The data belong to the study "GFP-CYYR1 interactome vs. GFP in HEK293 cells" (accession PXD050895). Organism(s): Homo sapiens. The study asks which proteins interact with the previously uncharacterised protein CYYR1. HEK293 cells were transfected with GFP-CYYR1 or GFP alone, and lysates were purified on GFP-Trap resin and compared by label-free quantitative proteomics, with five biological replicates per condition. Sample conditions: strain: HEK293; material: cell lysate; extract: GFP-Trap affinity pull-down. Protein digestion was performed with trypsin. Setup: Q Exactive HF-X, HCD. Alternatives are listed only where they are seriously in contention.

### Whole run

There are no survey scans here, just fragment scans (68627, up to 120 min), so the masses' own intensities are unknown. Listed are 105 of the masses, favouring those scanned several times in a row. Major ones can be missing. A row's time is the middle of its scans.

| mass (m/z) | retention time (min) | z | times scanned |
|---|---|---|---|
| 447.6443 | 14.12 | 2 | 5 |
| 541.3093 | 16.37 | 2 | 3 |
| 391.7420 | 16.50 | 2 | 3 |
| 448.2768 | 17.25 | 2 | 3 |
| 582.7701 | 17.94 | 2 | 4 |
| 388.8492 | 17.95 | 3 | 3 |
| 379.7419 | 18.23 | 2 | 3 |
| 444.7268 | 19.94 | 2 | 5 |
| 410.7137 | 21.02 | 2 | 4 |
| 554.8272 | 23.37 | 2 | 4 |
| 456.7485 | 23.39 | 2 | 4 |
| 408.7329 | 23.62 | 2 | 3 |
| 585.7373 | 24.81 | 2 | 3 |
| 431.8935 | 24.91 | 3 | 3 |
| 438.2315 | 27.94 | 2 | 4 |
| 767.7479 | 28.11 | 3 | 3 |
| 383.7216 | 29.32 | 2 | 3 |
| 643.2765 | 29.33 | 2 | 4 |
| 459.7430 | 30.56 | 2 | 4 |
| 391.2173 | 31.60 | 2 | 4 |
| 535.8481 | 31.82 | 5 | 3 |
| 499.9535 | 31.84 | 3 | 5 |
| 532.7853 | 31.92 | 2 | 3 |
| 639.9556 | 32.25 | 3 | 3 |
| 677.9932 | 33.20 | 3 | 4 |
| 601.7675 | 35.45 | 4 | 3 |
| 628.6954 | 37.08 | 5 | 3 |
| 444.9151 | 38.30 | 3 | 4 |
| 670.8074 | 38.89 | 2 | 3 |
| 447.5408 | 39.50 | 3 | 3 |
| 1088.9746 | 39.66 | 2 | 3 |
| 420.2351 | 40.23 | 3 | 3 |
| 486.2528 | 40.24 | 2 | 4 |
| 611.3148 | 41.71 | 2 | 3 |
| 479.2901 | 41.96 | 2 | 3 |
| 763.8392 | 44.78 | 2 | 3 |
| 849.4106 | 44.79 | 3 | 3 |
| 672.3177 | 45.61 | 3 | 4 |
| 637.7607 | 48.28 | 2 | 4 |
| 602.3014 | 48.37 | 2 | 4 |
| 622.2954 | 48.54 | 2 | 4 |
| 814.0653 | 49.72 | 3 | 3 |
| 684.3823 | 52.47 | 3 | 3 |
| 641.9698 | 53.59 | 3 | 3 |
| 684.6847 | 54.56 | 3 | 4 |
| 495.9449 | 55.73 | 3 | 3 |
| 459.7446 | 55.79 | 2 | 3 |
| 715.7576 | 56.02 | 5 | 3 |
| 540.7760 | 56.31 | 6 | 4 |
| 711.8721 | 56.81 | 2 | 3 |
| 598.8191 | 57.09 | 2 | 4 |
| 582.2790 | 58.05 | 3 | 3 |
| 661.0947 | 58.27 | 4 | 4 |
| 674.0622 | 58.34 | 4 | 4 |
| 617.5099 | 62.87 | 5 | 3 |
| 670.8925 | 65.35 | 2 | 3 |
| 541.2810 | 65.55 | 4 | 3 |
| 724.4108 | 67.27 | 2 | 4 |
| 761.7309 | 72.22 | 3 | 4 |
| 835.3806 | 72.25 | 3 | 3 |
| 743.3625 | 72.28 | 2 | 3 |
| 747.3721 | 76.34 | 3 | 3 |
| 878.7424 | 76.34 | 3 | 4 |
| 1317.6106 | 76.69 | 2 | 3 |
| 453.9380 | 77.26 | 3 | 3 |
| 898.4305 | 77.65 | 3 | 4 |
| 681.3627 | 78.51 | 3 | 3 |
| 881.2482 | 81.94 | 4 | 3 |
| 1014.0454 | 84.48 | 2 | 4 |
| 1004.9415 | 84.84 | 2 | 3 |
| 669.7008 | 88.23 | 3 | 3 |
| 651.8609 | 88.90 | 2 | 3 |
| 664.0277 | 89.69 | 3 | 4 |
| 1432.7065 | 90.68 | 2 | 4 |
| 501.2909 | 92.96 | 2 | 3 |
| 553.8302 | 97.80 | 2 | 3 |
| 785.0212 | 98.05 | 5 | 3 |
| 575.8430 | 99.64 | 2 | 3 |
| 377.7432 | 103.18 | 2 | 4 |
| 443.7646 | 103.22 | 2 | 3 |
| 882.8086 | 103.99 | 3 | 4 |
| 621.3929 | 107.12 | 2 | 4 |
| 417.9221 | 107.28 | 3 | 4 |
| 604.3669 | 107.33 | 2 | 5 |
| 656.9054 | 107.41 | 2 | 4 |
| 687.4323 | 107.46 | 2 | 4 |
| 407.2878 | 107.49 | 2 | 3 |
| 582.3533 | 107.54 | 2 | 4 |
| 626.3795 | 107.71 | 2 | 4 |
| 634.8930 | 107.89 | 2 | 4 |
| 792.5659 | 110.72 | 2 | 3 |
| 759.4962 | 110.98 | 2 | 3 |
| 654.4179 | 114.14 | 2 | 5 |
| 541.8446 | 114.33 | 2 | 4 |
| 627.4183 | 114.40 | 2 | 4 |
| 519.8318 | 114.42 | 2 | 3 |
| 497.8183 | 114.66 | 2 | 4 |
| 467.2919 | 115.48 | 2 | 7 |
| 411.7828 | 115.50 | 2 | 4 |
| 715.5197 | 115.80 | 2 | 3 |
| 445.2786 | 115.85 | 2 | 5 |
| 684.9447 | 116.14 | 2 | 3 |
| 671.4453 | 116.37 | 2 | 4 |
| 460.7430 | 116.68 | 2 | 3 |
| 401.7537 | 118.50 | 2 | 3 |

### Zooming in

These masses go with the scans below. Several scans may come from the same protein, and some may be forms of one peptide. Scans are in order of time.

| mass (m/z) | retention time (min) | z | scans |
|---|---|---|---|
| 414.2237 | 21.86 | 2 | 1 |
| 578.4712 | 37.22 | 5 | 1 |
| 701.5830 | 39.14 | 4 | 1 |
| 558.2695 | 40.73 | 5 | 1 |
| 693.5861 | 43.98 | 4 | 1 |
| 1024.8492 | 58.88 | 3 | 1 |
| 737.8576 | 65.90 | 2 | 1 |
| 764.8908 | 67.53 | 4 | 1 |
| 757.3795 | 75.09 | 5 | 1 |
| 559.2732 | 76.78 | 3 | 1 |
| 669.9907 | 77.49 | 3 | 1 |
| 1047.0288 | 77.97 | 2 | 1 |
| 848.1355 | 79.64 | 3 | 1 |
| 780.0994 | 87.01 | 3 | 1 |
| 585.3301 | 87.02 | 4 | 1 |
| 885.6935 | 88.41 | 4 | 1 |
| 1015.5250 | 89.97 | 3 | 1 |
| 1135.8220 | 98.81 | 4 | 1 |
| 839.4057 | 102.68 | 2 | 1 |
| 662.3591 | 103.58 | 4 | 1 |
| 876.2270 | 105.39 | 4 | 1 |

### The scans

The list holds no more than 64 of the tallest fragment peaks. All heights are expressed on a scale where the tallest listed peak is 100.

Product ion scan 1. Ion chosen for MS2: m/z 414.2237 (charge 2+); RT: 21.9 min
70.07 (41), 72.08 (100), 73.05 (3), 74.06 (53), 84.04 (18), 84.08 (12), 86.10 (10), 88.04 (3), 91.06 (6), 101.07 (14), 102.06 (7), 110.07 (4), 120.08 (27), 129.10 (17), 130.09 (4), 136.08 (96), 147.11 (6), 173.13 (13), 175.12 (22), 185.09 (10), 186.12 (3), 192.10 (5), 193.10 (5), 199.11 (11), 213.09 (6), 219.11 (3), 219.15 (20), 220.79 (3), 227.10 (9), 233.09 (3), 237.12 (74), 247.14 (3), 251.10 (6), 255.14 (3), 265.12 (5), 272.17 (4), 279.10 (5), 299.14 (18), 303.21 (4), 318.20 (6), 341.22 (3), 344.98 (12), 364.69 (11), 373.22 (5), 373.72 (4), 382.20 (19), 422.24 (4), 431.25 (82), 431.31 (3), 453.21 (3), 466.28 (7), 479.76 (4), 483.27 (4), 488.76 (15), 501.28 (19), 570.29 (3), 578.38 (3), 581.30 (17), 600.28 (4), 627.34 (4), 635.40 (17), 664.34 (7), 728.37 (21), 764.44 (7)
Top hit: no peptide assigned

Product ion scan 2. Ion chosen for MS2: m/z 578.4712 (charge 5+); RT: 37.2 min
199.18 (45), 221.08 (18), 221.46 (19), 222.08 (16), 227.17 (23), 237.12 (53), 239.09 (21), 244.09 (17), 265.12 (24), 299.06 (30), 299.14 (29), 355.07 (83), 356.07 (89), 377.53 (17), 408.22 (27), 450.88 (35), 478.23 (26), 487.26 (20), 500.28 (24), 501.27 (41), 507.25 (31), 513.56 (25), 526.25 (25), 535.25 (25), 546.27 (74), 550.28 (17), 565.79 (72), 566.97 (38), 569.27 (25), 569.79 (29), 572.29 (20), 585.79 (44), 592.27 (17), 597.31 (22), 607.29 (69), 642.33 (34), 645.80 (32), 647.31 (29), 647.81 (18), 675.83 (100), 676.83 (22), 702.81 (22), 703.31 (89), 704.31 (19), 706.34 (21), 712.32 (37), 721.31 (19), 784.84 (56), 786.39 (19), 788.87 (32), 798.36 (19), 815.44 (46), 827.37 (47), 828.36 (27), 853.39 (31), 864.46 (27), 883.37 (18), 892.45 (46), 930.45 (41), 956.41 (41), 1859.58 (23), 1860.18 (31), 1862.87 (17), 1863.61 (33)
Top hit: RETIVHQHEYGPEENLEDDMYRK - 99%
Source protein: DNA repair protein complementing XP-A cells (XPA, P23025)
Assignments: b9+++ (377.53); b11+++ (450.88); b4 (500.28); b8++ (501.27); y12+++ (513.56); b13+++ (526.25); y8++ (535.25); b9++ (565.79); b14+++ (569.27); y9++ (592.27); y4 (597.31); b15+++ (607.29); b10++ (647.31); b11++ (675.83); y11-H2O++ (712.32); y11++ (721.31); b13++ (788.87); y13++ (798.36); y6 (827.37); b14++ (853.39); b7 (864.46); y7 (956.41)

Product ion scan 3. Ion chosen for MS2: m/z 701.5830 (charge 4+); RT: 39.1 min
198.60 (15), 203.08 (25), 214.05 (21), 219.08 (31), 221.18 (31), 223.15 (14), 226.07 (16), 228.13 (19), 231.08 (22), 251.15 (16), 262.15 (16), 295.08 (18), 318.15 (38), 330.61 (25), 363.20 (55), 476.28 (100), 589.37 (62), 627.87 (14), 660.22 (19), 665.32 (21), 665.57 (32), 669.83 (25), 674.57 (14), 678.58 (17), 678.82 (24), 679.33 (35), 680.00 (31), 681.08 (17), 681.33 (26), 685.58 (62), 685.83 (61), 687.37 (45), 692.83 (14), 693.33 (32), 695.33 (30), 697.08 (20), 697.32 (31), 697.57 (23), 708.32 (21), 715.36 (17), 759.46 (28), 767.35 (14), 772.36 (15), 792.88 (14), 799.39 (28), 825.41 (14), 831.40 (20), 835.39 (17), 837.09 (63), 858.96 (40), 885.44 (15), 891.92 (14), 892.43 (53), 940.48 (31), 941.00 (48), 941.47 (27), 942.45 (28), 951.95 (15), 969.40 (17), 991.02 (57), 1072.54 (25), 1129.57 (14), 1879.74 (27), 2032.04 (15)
Top hit: M(ox)M(ox)NGGHYTYSENRVEKDGLILTSR - 90%
Source protein: Parkinson disease protein 7 (PARK7, Q99497)
Assignments: b2-CH4SO (231.08); y2 (262.15); b2 (295.08); b6++ (330.61); y3 (363.20); y4 (476.28); y5 (589.37); b6 (660.22); p-CH4SO++++ (685.58); p-CH4SO++++ isotope (685.83); p-H2O++++ (697.08); p-NH3++++ (697.32); p-NH3++++ isotope (697.57); y18+++ (715.36); y7 (759.46); y22+++ (837.09); y15++ (858.96); y16++ (940.48); y17++ (991.02); y18++ (1072.54)

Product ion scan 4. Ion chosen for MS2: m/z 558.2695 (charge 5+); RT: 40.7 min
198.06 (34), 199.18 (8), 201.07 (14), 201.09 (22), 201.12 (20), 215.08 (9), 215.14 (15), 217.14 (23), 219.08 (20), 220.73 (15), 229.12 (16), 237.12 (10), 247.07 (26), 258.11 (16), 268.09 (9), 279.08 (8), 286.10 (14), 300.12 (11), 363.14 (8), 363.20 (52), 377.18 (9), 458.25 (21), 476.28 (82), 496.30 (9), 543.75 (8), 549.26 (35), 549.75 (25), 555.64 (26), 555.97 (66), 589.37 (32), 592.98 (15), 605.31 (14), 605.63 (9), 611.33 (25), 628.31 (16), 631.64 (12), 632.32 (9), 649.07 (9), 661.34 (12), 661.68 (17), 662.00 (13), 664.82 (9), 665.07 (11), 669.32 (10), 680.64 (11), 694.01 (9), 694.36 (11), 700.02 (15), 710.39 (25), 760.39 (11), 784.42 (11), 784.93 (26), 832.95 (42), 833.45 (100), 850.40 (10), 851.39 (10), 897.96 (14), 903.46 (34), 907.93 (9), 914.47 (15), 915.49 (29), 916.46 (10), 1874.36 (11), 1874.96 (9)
Top hit: MM(ox)NGGHYTYSENRVEKDGLILTSR - 45%; or M(ox)MNGGHYTYSENRVEKDGLILTSR - 15%
Source protein: Parkinson disease protein 7 (PARK7, Q99497), if the peptide is right
Assignments, taking the likeliest candidate: b2-CH4SO (215.08); b2 (279.08); y3 (363.20); y4 (476.28); y5 (589.37)

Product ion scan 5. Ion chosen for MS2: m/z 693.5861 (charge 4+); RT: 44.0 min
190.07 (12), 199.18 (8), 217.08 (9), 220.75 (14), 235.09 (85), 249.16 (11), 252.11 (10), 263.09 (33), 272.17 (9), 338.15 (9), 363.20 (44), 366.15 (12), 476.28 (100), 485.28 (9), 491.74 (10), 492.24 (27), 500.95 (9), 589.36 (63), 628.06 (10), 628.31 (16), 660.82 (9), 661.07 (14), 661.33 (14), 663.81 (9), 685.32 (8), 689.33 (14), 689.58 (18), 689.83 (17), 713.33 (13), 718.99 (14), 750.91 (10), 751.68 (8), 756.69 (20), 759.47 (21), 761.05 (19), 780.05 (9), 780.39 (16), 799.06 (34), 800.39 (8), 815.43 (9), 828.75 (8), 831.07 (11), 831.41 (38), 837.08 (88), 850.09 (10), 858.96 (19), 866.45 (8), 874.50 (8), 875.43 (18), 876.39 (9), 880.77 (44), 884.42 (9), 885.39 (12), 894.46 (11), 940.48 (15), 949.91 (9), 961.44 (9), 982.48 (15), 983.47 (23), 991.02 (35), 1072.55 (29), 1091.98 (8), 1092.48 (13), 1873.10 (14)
Relative to scan 3, the neutral mass is about 31.99 Da lighter. Recurring here: scan 3's y4, y5, y7, y15++, y16++, y17++, y18++ and y22+++. Moved by the same mass: scan 3's b2 to 263.09.
Top hit: MMNGGHYTYSENRVEKDGLILTSR - 99%
Source protein: Parkinson disease protein 7 (PARK7, Q99497)
Assignments: internal SE (217.08); a2 (235.09); internal GGH (252.11); b2 (263.09); y3 (363.20); internal NGGH (366.15); y4 (476.28); y13+++ (500.95); y5 (589.36); p-NH3++++ (689.33); p-NH3++++ isotope (689.58); p-NH3++++ 2nd isotope (689.83); y13++ (750.91); y7 (759.47); y19+++ (761.05); y20+++ (780.05); y20+++ isotope (780.39); y21+++ (799.06); y22+++ (837.08); y15++ (858.96); y8 (874.50); y23+++ (880.77); y16++ (940.48); y17++ (991.02); y18++ (1072.55); b19++ (1091.98)

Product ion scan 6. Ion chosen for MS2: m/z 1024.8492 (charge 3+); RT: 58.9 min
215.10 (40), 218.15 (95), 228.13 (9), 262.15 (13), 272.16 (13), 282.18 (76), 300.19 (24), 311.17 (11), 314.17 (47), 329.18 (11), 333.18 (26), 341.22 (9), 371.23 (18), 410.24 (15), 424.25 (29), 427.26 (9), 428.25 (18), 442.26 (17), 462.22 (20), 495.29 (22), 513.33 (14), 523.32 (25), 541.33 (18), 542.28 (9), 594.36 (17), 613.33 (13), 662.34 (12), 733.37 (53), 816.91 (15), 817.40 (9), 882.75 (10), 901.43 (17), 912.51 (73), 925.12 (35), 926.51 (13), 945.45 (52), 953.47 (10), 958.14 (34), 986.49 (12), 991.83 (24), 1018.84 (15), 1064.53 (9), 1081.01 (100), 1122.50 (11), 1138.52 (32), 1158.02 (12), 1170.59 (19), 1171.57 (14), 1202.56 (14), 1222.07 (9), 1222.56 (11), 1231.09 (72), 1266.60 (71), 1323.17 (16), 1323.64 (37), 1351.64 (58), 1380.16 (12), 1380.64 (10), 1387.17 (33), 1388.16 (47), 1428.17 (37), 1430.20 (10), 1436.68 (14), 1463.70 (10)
Top hit: VTVAGLAGKDP(ox)VQCSRDVVICPDASLEDAK - 60%
Source protein: Parkinson disease protein 7 (PARK7, Q99497), if the peptide is right
Assignments: internal DV (215.10); y2 (218.15); internal VQ (228.13); internal TVA (272.16); b3-H2O (282.18); b3 (300.19); internal DVV (314.17); internal TVAG (329.18); y3 (333.18); internal VAGL (341.22); b4 (371.23); b5-H2O (410.24); b5 (428.25); y4 (462.22); b6-H2O (523.32); b6 (541.33); b7-H2O (594.36); y6 (662.34); y7 (733.37); b10 (912.51); y27+++ (925.12); y9 (945.45); y28+++ (958.14); y29+++ (991.83); p-H2O+++ (1018.84); b21++ (1064.53); y20++ (1081.01); y21++ (1138.52); b23++ (1170.59); y22++ (1202.56); y23-H2O++ (1222.07); y23-NH3++ (1222.56); y23++ (1231.09); y24++ (1266.60); y26++ (1351.64); y27++ (1387.17); b29++ (1463.70)

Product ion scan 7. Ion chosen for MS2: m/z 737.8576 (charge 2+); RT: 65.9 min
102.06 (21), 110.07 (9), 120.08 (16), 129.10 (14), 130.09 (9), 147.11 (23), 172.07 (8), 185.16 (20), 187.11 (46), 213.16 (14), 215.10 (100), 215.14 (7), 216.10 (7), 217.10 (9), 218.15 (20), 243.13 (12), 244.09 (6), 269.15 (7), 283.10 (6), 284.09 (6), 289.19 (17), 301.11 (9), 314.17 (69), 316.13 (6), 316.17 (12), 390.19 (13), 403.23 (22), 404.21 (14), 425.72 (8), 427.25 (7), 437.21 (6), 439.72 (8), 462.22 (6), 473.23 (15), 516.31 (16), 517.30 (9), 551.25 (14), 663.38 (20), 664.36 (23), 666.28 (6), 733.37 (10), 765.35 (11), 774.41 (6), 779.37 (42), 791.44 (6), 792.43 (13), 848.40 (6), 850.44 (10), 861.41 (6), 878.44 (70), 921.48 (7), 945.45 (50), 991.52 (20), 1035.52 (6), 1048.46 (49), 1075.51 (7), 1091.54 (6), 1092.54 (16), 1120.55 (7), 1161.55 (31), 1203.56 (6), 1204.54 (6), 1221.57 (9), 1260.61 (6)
Top hit: DVVICPDASLEDAK - 99%
Source protein: Parkinson disease protein 7 (PARK7, Q99497)
Assignments: imm. E (102.06); y1-H2O (129.10); y1-NH3 (130.09); y1 (147.11); internal VI-CO (185.16); a2 (187.11); internal VI (213.16); b2 (215.10); internal IC (217.10); y2 (218.15); internal LE (243.13); b3 (314.17); internal VIC (316.17); b4 (427.25); y4 (462.22); y9++ (473.23); y7 (733.37); y8 (848.40); y9 (945.45); y10 (1048.46); y11 (1161.55); y12 (1260.61)
Likely co-fragmented peptide: LGEHNIDVLEGNEQFINAAK (3+, m/z 737.71): y3 (289.19); y4 (403.23); b4 (437.21); y5 (516.31); b5 (551.25); y6 (663.38); b7 (779.37); y7 (791.44); b8 (878.44); b9 (991.52); y10 (1091.54)

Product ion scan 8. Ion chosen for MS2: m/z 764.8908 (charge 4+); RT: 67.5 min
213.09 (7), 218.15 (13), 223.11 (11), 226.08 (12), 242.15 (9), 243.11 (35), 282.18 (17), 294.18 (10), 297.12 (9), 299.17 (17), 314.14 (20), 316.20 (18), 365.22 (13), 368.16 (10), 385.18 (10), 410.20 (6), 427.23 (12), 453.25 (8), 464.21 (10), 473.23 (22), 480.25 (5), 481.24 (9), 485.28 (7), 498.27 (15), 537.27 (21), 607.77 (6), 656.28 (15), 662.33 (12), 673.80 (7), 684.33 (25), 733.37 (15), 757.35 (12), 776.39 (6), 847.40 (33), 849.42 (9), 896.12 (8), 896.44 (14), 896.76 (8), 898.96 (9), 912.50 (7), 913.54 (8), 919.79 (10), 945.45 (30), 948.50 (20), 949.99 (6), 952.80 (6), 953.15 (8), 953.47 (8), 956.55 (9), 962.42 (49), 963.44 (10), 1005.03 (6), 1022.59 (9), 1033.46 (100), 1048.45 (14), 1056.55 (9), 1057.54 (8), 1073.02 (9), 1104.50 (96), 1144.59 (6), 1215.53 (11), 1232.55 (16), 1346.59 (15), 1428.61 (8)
Compared with scan 7, this peptide measures about 1581.83 Da heavier. Recurring here: that scan's y2, y7, y9, y9++ and y10.
Top hit: VTVAGLAGKDPVQCSRDVVICPDASLEDAK - 90%
Source protein: Parkinson disease protein 7 (PARK7, Q99497)
Assignments: y2 (218.15); internal AGL (242.15); b3-H2O (282.18); y9-H2O++ (464.21); y9++ (473.23); y6 (662.33); y7 (733.37); b17++ (849.42); y26+++ (896.12); b18++ (898.96); b10 (912.50); y27+++ (919.79); y9 (945.45); b19++ (948.50); y28+++ (952.80); b20++ (1005.03); y10 (1048.45); b21++ (1056.55); y20++ (1073.02)
Likely co-fragmented peptide: LANQAADYFGDAFK (2+, m/z 765.86): y2 (294.18); b3 (299.17); y3 (365.22); b4 (427.23); y4 (480.25); b5 (498.27); y5 (537.27); y6 (684.33); y7 (847.40); y8 (962.42); y9 (1033.46); y10 (1104.50); y11 (1232.55); y12 (1346.59)

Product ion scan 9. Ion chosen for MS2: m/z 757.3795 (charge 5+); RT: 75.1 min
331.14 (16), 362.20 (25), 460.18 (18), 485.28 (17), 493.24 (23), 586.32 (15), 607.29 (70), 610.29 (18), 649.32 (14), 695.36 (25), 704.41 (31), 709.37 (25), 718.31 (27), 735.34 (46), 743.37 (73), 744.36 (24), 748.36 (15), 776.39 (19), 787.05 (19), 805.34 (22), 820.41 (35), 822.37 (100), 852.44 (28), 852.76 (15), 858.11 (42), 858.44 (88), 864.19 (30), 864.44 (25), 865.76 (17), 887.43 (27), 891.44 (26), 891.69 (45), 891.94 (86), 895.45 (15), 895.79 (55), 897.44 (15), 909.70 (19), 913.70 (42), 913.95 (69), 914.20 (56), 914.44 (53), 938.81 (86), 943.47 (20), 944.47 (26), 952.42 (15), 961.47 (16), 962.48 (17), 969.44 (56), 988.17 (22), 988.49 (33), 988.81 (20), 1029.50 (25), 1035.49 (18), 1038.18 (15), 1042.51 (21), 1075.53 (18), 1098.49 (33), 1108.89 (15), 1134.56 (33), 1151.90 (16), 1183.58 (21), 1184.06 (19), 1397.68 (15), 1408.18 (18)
Top hit: MAQEVLTHLKEHPDAWTRVDTILEFSQNMNTK - 90%
Source protein: Exportin-1 (XPO1, O14980)
Assignments: b3 (331.14); y3 (362.20); b4 (460.18); y4 (493.24); y5 (607.29); b12++ (709.37); y6-NH3 (718.31); y6 (735.34); y7-NH3 (805.34); y14++ (820.41); y7 (822.37); b22+++ (858.11); b23+++ (895.79); b24+++ (938.81); y8-NH3 (952.42); y8 (969.44); y27+++ (1075.53); y9 (1098.49); y20++ (1183.58)

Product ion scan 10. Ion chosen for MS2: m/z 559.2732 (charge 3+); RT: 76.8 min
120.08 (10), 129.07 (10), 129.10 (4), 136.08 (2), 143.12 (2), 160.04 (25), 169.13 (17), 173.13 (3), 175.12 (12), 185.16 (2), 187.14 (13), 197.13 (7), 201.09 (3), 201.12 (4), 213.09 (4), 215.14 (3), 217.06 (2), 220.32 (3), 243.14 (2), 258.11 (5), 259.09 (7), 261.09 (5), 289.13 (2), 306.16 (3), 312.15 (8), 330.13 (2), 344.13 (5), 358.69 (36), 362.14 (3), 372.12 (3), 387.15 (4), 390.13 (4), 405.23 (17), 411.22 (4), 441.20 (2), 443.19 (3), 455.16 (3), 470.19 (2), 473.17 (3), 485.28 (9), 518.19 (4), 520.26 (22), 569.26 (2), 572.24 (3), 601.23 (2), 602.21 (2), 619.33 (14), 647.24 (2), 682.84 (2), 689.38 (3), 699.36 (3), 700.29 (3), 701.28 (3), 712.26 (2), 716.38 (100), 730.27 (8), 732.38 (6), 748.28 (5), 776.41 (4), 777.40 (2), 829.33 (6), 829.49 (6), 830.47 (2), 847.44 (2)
Top hit: GAEEMETVIPVDVMR - 99%
Source protein: Parkinson disease protein 7 (PARK7, Q99497)
Assignments: b2 (129.07); internal PV-CO (169.13); internal TV-CO (173.13); y1 (175.12); internal PV (197.13); internal AE (201.09); internal TV (201.12); b3 (258.11); internal EE (259.09); internal EM (261.09); y2-NH3 (289.13); y2 (306.16); internal PVD (312.15); internal AEE (330.13); internal MET-H2O (344.13); y6++ (358.69); internal MET (362.14); internal EEM-H2O (372.12); b4 (387.15); internal EEM (390.13); y3 (405.23); internal PVDV (411.22); b5 (518.19); y4 (520.26); y5 (619.33); b6 (647.24); y6 (716.38); b7-H2O (730.27); b7 (748.28); b8-H2O (829.33)

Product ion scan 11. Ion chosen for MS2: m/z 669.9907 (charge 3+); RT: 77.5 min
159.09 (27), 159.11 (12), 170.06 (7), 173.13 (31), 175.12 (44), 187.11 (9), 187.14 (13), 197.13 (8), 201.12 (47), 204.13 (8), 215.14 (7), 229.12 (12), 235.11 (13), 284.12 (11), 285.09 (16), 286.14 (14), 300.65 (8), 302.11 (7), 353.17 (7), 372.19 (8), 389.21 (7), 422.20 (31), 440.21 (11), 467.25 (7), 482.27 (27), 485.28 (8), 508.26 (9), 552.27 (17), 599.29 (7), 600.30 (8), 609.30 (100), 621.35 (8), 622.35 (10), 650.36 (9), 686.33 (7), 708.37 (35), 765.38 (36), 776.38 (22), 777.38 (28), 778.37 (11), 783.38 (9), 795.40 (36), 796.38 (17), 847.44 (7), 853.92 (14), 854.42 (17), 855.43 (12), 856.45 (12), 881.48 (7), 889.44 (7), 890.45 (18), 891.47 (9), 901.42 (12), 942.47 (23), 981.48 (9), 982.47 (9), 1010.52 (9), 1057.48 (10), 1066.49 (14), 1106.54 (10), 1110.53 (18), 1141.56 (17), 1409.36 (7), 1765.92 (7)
Top hit: WDPRLDPADFSVGYVDR - 99%
Source protein: Leukocyte receptor cluster member 9 (LENG9, Q96B70)
Assignments: imm. W (159.09); internal SV-CO (159.11); y1 (175.12); internal SV (187.11); internal LD-CO (201.12); internal LD (229.12); internal FS (235.11); internal DPA (284.12); b2 (302.11); y3-NH3 (372.19); y3 (389.21); internal DPRL (482.27); y4 (552.27); y5 (609.30); internal PRLDPA (650.36); y6 (708.37); y7-H2O (777.38); y7-NH3 (778.37); b6 (783.38); y7 (795.40); y14-H2O++ (796.38); y15++ (853.92); y15++ isotope (854.42); y8 (942.47); y9 (1057.48); b9 (1066.49); y10-H2O (1110.53)
Likely co-fragmented peptide: MRDPVSSQYSSFLFWR (3+, m/z 669.33): y3 (508.26); b5 (599.29); y4 (621.35); b6 (686.33); b8 (901.42)

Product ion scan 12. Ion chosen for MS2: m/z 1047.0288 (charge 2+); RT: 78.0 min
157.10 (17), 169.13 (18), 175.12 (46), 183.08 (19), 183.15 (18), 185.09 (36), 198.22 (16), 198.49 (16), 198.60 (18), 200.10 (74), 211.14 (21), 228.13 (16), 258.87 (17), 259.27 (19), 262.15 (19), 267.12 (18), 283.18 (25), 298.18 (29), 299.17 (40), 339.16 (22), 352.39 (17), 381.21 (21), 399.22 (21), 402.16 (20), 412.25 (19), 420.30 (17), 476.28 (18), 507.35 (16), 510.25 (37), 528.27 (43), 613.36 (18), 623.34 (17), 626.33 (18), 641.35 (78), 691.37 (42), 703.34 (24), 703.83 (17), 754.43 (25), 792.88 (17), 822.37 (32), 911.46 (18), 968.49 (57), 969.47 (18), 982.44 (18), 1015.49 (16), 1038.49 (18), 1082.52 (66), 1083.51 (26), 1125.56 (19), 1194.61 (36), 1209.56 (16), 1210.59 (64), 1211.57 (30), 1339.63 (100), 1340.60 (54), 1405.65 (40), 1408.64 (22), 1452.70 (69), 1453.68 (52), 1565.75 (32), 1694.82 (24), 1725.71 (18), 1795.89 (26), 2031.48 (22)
Top hit: SPITELLEQNGGYGSATLSR - 99%
Source protein: Cyclin-G-associated kinase (GAK, O14976)
Assignments: a2 (157.10); y1 (175.12); internal PI-CO (183.15); b2 (185.09); internal PI (211.14); y2 (262.15); b3 (298.18); b4-H2O (381.21); b4 (399.22); y4 (476.28); b5-H2O (510.25); b5 (528.27); a6 (613.36); b6-H2O (623.34); b6 (641.35); y7 (691.37); b7 (754.43); y9 (911.46); y10 (968.49); y11 (1082.52); y12 (1210.59); y13 (1339.63); y14 (1452.70); y16 (1694.82); y17 (1795.89)

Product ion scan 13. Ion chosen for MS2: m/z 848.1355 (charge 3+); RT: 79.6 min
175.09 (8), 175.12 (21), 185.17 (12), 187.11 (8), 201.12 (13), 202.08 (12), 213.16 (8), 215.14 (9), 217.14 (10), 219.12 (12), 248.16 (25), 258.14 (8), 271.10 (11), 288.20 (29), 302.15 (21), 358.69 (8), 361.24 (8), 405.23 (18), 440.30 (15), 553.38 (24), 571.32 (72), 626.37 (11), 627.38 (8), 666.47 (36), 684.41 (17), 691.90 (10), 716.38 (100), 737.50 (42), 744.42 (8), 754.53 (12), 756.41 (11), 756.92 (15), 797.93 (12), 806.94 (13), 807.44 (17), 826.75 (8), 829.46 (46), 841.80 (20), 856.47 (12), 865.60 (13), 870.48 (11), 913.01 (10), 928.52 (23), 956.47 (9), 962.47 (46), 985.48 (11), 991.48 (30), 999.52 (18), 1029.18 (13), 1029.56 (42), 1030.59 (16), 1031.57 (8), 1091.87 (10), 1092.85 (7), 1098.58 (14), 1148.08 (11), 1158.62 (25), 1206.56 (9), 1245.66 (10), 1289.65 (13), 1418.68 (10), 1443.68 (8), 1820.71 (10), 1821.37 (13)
Top hit: RALVILAKGAEEMETVIPVDVMR picked at isotope +2 - 99%
Source protein: Parkinson disease protein 7 (PARK7, Q99497)
Assignments: y1 (175.12); internal LV-CO (185.17); internal TV (201.12); internal LV (213.16); y6++ (358.69); y3 (405.23); b4 (440.30); b5 (553.38); b12++ (626.37); b6 (666.47); b13++ (691.90); y6 (716.38); b7 (737.50); b14++ (756.41); b14++ isotope (756.92); b15-H2O++ (797.93); b15++ (806.94); b15++ isotope (807.44); y7 (829.46); p-NH3+++ (841.80); b16++ (856.47); b8 (865.60); b17++ (913.01); y8 (928.52); y9 (1029.56); y10 (1158.62); y11 (1289.65); y12 (1418.68)

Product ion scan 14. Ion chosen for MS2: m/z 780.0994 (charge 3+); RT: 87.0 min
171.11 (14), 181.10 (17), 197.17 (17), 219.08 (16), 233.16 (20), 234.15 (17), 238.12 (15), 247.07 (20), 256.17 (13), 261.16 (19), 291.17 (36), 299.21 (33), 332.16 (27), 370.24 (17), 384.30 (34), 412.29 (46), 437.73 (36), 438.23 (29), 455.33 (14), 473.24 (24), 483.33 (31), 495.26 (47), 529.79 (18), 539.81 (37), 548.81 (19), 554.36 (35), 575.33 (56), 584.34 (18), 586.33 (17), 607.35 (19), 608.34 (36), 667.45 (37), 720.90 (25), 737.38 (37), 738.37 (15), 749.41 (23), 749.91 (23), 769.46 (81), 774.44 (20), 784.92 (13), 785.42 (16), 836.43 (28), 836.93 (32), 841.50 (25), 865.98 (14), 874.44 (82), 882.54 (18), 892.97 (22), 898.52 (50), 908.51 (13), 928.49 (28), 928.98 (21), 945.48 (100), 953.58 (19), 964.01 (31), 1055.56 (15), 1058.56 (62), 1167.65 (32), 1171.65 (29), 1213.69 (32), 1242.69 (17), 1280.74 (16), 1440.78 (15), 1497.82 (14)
Top hit: KGLIAAICAGPTALLAHEIGFGSK - 99%
Source protein: Parkinson disease protein 7 (PARK7, Q99497)
Assignments: internal GL (171.11); b5-H2O++ (233.16); y2 (234.15); internal IAA (256.17); y3 (291.17); b3 (299.21); a4 (384.30); b4 (412.29); y8++ (437.73); y4 (438.23); a5 (455.33); y9++ (473.24); b5 (483.33); y5 (495.26); y10++ (529.79); b12-H2O++ (539.81); b12++ (548.81); b6 (554.36); b13-H2O++ (575.33); b13++ (584.34); y11++ (586.33); y6 (608.34); b7 (667.45); y14++ (720.90); y7 (737.38); y15++ (749.41); y15++ isotope (749.91); y17++ (836.43); y17++ isotope (836.93); b9 (841.50); b18++ (865.98); y8 (874.44); y18++ (892.97); b10 (898.52); y19++ (928.49); y9 (945.48); y20++ (964.01); y10 (1058.56); b13 (1167.65); y11 (1171.65); y12 (1242.69); b14 (1280.74); y14 (1440.78); y15 (1497.82)

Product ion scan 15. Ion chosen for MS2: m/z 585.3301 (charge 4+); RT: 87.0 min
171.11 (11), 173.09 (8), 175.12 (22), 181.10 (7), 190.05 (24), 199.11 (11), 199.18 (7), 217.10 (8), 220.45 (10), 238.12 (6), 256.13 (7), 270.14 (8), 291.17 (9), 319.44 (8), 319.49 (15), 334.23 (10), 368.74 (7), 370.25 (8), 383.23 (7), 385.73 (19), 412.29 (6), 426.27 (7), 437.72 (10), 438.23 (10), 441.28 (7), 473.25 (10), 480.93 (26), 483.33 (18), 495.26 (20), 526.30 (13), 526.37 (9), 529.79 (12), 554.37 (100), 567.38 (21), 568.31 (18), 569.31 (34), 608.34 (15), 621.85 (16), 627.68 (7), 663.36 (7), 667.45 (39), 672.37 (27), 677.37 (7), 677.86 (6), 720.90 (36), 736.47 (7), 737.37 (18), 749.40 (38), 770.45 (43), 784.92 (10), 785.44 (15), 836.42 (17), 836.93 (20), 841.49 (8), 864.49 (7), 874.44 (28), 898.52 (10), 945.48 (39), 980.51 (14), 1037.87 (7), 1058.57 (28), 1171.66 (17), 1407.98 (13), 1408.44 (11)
The same neutral mass as scan 14, in a different charge state and at about the same time. The peaks in common include that scan's y9, y9++, y10, y10++, y11, y14++, y15++ and y17++.
Top hit: KGLIAAICAGPTALLAHEIGFGSK - 99%
Source protein: Parkinson disease protein 7 (PARK7, Q99497)
Assignments: internal GL (171.11); internal TA (173.09); internal PT-H2O (181.10); internal PT (199.11); internal IC (217.10); internal GPT-H2O (238.12); internal GPT (256.13); internal PTA (270.14); y3 (291.17); b7++ (334.23); internal PTAL (383.23); b8++ (385.73); b4 (412.29); y8++ (437.72); y4 (438.23); y9++ (473.25); y14+++ (480.93); b5 (483.33); y5 (495.26); a6 (526.37); y10++ (529.79); b6 (554.37); y6 (608.34); y12++ (621.85); y13-H2O++ (663.36); b7 (667.45); y13++ (672.37); y14++ (720.90); y7 (737.37); y15++ (749.40); b8 (770.45); y16++ (784.92); y17++ (836.42); b9 (841.49); y8 (874.44); b10 (898.52); y9 (945.48); y10 (1058.57); y11 (1171.66)

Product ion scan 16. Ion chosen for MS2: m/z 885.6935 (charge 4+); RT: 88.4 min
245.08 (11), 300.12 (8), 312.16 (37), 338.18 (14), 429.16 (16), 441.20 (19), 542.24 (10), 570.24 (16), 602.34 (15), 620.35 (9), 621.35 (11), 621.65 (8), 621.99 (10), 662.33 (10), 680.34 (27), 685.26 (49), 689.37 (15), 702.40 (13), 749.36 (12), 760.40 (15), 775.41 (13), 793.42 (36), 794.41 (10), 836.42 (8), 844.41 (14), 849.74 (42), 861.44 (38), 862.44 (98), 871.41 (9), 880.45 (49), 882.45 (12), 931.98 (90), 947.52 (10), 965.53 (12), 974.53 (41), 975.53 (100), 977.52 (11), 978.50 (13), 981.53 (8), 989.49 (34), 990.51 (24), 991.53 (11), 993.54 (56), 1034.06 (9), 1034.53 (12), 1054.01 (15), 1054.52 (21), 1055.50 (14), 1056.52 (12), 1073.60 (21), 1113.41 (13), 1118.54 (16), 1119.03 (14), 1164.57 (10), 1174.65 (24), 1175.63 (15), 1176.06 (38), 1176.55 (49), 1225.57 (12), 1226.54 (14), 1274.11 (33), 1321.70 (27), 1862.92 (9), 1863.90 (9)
Top hit: ISHLNDLSIPVDEEDPSEDIFTVLTAEEKQR - 99%
Source protein: Pseudouridylate synthase 7 homolog (PUS7, Q96PZ0)
Assignments: internal DE (245.08); internal DPS (300.12); internal PVD (312.16); b3 (338.18); internal EDPS (429.16); internal PVDE (441.20); internal PSEDI (542.24); internal PVDEE (570.24); y16+++ (621.65); y16+++ isotope (621.99); b6-H2O (662.33); b6 (680.34); internal PVDEED (685.26); y6 (760.40); y13++ (775.41); b7 (793.42); y7-NH3 (844.41); y22+++ (849.74); y7 (861.44); b8-H2O (862.44); b8 (880.45); y16++ (931.98); y8 (974.53); b9-H2O (975.53); y17++ (989.49); b9 (993.54); y18++ (1054.01); y9 (1073.60); y19++ (1118.54); y10 (1174.65); y20++ (1176.06); y21++ (1225.57); y22++ (1274.11); y11 (1321.70)

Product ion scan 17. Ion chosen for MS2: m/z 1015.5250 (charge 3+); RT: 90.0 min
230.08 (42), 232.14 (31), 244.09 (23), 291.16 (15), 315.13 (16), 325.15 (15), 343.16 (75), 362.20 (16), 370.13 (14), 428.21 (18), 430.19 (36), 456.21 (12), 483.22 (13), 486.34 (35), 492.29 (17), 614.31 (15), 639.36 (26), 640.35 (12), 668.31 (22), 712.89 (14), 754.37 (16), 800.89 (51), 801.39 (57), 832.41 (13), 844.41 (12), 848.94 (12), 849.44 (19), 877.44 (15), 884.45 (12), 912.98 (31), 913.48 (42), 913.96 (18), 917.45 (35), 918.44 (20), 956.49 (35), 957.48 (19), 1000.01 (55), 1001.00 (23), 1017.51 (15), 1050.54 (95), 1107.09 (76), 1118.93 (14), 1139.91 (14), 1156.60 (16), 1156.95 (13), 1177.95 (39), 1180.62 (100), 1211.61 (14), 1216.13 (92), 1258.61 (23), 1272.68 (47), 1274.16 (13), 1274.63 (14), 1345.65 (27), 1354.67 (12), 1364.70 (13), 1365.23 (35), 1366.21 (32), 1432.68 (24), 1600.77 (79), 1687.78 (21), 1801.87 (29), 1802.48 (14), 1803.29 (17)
Top hit: GNSELLAFLTSSGAGSQPEAQRELDVVLR - 90%
Source protein: Probable tRNA (uracil-O(2)-)-methyltransferase (TRMT44, Q8IYL2)
Assignments: b4-H2O (370.13); b5-H2O (483.22); y4 (486.34); b6 (614.31); b7-NH3 (668.31); y12++ (712.89); b8 (832.41); y15++ (848.94); y15++ isotope (849.44); y16++ (884.45); y17++ (912.98); y17++ isotope (913.48); y18++ (956.49); y19++ (1000.01); y20++ (1050.54); y21++ (1107.09); y22++ (1180.62); y23++ (1216.13); y24++ (1272.68)
Likely co-fragmented peptide: NDLSPASSGNAVYDFFIGR (2+, m/z 1015.48): b2 (230.08); y2 (232.14); b3 (343.16); b4 (430.19); y4 (492.29); y5 (639.36); y7 (917.45); y11 (1258.61); y12 (1345.65); y13 (1432.68); y15 (1600.77)

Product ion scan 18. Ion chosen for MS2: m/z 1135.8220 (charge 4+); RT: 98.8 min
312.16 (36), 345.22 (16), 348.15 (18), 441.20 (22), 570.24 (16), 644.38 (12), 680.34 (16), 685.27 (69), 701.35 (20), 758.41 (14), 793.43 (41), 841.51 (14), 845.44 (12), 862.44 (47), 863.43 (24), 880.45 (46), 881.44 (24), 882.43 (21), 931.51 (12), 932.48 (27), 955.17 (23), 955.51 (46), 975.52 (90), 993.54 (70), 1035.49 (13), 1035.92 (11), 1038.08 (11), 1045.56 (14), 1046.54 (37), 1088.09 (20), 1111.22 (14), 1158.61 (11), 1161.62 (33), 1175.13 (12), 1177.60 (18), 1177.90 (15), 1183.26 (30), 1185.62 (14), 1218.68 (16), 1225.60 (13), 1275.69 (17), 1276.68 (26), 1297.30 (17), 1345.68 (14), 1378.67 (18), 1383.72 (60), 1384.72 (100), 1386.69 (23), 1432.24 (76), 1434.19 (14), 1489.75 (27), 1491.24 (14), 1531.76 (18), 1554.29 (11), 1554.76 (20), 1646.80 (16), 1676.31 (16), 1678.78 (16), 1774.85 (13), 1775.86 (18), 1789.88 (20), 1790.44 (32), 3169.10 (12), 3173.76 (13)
Against scan 16, the neutral mass is about 1000.51 Da heavier. Shared peaks include that scan's b6, b7, b8 and b9. Shifted by that mass, divided by the ion's charge: scan 16's y13++ to 1275.69 (y21++ here), y16++ to 1432.24 (y24++ here), y16+++ to 955.17 (y24+++ here), y17++ to 1489.75 (y25++ here), y18++ to 1554.29 (y26++ here).
Top hit: ISHLNDLSIPVDEEDPSEDIFTVLTAEEKQRLEELQLFK - 90%
Source protein: Pseudouridylate synthase 7 homolog (PUS7, Q96PZ0)
Assignments: internal PVD (312.16); internal PVDE (441.20); internal PVDEE (570.24); b6 (680.34); internal PVDEED (685.27); b7 (793.43); b8-H2O (862.44); b8-NH3 (863.43); b8 (880.45); y15++ (931.51); y24+++ (955.17); y24+++ isotope (955.51); b9-H2O (975.52); b9 (993.54); y18++ (1088.09); y19++ (1161.62); y30+++ (1183.26); y21++ (1275.69); b36+++ (1378.67); y23++ (1383.72); y24++ (1432.24); y25++ (1489.75); y26++ (1554.29); y28++ (1676.31); b16 (1774.85); b16 isotope (1775.86)

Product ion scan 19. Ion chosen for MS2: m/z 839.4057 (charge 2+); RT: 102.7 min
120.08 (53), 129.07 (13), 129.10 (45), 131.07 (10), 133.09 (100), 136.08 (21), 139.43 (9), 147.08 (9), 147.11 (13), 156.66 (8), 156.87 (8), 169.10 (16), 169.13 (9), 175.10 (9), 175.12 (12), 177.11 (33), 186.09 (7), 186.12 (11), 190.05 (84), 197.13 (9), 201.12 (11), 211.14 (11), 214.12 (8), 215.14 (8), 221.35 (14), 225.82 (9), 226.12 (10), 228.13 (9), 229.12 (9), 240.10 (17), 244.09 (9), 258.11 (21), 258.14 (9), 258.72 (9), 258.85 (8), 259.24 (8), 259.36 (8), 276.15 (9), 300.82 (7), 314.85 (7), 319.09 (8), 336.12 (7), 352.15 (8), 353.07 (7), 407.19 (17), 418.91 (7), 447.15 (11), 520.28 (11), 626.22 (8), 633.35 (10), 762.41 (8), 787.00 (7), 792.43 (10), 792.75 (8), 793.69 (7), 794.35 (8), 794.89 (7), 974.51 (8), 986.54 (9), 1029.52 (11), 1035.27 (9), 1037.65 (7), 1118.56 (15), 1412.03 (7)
Top hit: (ac)-M(ox)EQLNELELLMEK - 99%
Source protein: DNA replication ATP-dependent helicase/nuclease DNA2 (DNA2, P51530)
Assignments: y1-H2O (129.10); y1 (147.11); b1 (190.05); y2-H2O (258.14); y2 (276.15); b2 (319.09); y3 (407.19); b3 (447.15); y4 (520.28); y5 (633.35); y6 (762.41); y9 (1118.56)

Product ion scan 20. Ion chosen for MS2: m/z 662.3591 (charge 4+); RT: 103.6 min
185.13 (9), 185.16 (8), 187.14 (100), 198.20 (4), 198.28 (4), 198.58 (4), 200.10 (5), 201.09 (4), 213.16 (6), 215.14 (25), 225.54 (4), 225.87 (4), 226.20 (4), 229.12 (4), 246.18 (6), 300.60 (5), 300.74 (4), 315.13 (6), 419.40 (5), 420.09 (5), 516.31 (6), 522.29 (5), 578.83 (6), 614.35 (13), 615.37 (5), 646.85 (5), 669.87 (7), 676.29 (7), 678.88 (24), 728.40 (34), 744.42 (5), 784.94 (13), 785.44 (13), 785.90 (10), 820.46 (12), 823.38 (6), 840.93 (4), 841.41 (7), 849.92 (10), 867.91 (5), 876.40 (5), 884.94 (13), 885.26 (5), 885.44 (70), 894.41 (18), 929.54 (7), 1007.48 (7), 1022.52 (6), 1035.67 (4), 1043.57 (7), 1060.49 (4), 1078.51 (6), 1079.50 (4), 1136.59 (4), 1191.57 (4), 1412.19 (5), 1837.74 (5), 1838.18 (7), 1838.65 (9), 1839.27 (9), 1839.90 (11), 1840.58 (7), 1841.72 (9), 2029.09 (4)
Top hit: GPGTSFEFALAIVEALNGKEVAAQVK - 99%
Source protein: Parkinson disease protein 7 (PARK7, Q99497)
Assignments: y2 (246.18); y5 (516.31); y10++ (522.29); y11++ (578.83); y12++ (614.35); y6 (615.37); y13-H2O++ (669.87); b7 (676.29); y13++ (678.88); y14++ (728.40); y7 (744.42); y15++ (784.94); y16++ (820.46); b9 (894.41); y9 (929.54); b10 (1007.48); y10 (1043.57); b11-H2O (1060.49); b11 (1078.51); b12 (1191.57)

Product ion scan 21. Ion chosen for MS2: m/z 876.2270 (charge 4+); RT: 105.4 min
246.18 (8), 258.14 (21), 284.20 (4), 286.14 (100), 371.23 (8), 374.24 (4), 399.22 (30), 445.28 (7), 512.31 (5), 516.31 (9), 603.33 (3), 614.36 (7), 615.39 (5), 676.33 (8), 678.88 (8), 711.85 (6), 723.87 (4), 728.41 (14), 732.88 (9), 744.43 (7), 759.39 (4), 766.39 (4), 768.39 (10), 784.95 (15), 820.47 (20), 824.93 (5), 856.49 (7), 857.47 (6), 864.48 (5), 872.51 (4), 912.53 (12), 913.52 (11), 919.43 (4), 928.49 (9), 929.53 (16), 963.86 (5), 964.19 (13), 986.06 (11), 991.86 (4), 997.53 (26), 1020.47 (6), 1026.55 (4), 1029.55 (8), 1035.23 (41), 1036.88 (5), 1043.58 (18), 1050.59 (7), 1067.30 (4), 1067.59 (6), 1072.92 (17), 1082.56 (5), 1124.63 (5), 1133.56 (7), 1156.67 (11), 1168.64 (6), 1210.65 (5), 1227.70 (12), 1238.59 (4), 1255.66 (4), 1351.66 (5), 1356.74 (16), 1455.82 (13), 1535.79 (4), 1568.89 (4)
Relative to scan 20, this peptide measures about 855.47 Da heavier. Shared peaks include that scan's y7, y9, y10, y12++, y13++, y14++, y15++ and y16++.
Top hit: DGLILTSRGPGTSFEFALAIVEALNGKEVAAQVK - 99%
Source protein: Parkinson disease protein 7 (PARK7, Q99497)
Assignments: y2 (246.18); a3 (258.14); internal GLI (284.20); b3 (286.14); a4 (371.23); y3 (374.24); b4 (399.22); y4 (445.28); b5 (512.31); y5 (516.31); y12++ (614.36); y6 (615.39); y13++ (678.88); y14++ (728.41); y7 (744.43); b15++ (766.39); y15++ (784.95); y16++ (820.47); b8 (856.49); y8 (872.51); y18++ (912.53); b9 (913.52); y9 (929.53); y28+++ (963.86); y28+++ isotope (964.19); y19++ (986.06); y29+++ (997.53); y10-NH3 (1026.55); y30+++ (1035.23); y10 (1043.58); y20++ (1050.59); b11 (1067.59); y31+++ (1072.92); y11 (1156.67); b12 (1168.64); y12 (1227.70); b13 (1255.66); y13 (1356.74); y14 (1455.82); y15 (1568.89)

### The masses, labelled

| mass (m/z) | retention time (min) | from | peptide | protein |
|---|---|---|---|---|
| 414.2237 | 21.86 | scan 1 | unknown | - |
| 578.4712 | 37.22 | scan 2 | RETIVHQHEYGPEENLEDDMYRK | XPA |
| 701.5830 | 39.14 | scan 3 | M(ox)M(ox)NGGHYTYSENRVEKDGLILTSR | PARK7 |
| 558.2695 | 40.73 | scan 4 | MM(ox)NGGHYTYSENRVEKDGLILTSR (only a guess) | PARK7, if the peptide is right |
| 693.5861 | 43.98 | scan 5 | MMNGGHYTYSENRVEKDGLILTSR | PARK7 |
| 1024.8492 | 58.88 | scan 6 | VTVAGLAGKDP(ox)VQCSRDVVICPDASLEDAK (uncertain) | PARK7, if the peptide is right |
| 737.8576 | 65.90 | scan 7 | DVVICPDASLEDAK | PARK7 |
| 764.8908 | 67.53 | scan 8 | VTVAGLAGKDPVQCSRDVVICPDASLEDAK | PARK7 |
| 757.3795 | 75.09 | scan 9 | MAQEVLTHLKEHPDAWTRVDTILEFSQNMNTK | XPO1 |
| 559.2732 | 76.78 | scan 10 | GAEEMETVIPVDVMR | PARK7 |
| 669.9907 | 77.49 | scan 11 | WDPRLDPADFSVGYVDR | LENG9 |
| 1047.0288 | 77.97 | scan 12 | SPITELLEQNGGYGSATLSR | GAK |
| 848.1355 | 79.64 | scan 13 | RALVILAKGAEEMETVIPVDVMR picked at isotope +2 | PARK7 |
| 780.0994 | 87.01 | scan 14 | KGLIAAICAGPTALLAHEIGFGSK | PARK7 |
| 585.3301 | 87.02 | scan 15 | KGLIAAICAGPTALLAHEIGFGSK | PARK7 |
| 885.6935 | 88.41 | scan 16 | ISHLNDLSIPVDEEDPSEDIFTVLTAEEKQR | PUS7 |
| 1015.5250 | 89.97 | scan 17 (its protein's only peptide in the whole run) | GNSELLAFLTSSGAGSQPEAQRELDVVLR | TRMT44 (rests on one peptide) |
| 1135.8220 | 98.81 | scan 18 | ISHLNDLSIPVDEEDPSEDIFTVLTAEEKQRLEELQLFK | PUS7 |
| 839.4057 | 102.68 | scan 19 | (ac)-M(ox)EQLNELELLMEK | DNA2 |
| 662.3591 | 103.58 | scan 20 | GPGTSFEFALAIVEALNGKEVAAQVK | PARK7 |
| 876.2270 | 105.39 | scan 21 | DGLILTSRGPGTSFEFALAIVEALNGKEVAAQVK | PARK7 |

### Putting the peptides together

- Scans 3, 5, 7, 8, 10, 13, 14, 15, 20 and 21: 8 peptides of Parkinson disease protein 7 (PARK7, Q99497). These scans cover residues 5-27, 33-62, 99-122 and 133-182 of its 189 residues. Scans 4 and 6 may belong here too.
- Scans 16 and 18: 2 peptides of Pseudouridylate synthase 7 homolog (PUS7, Q96PZ0). These scans cover residues 148-186 of its 661 residues.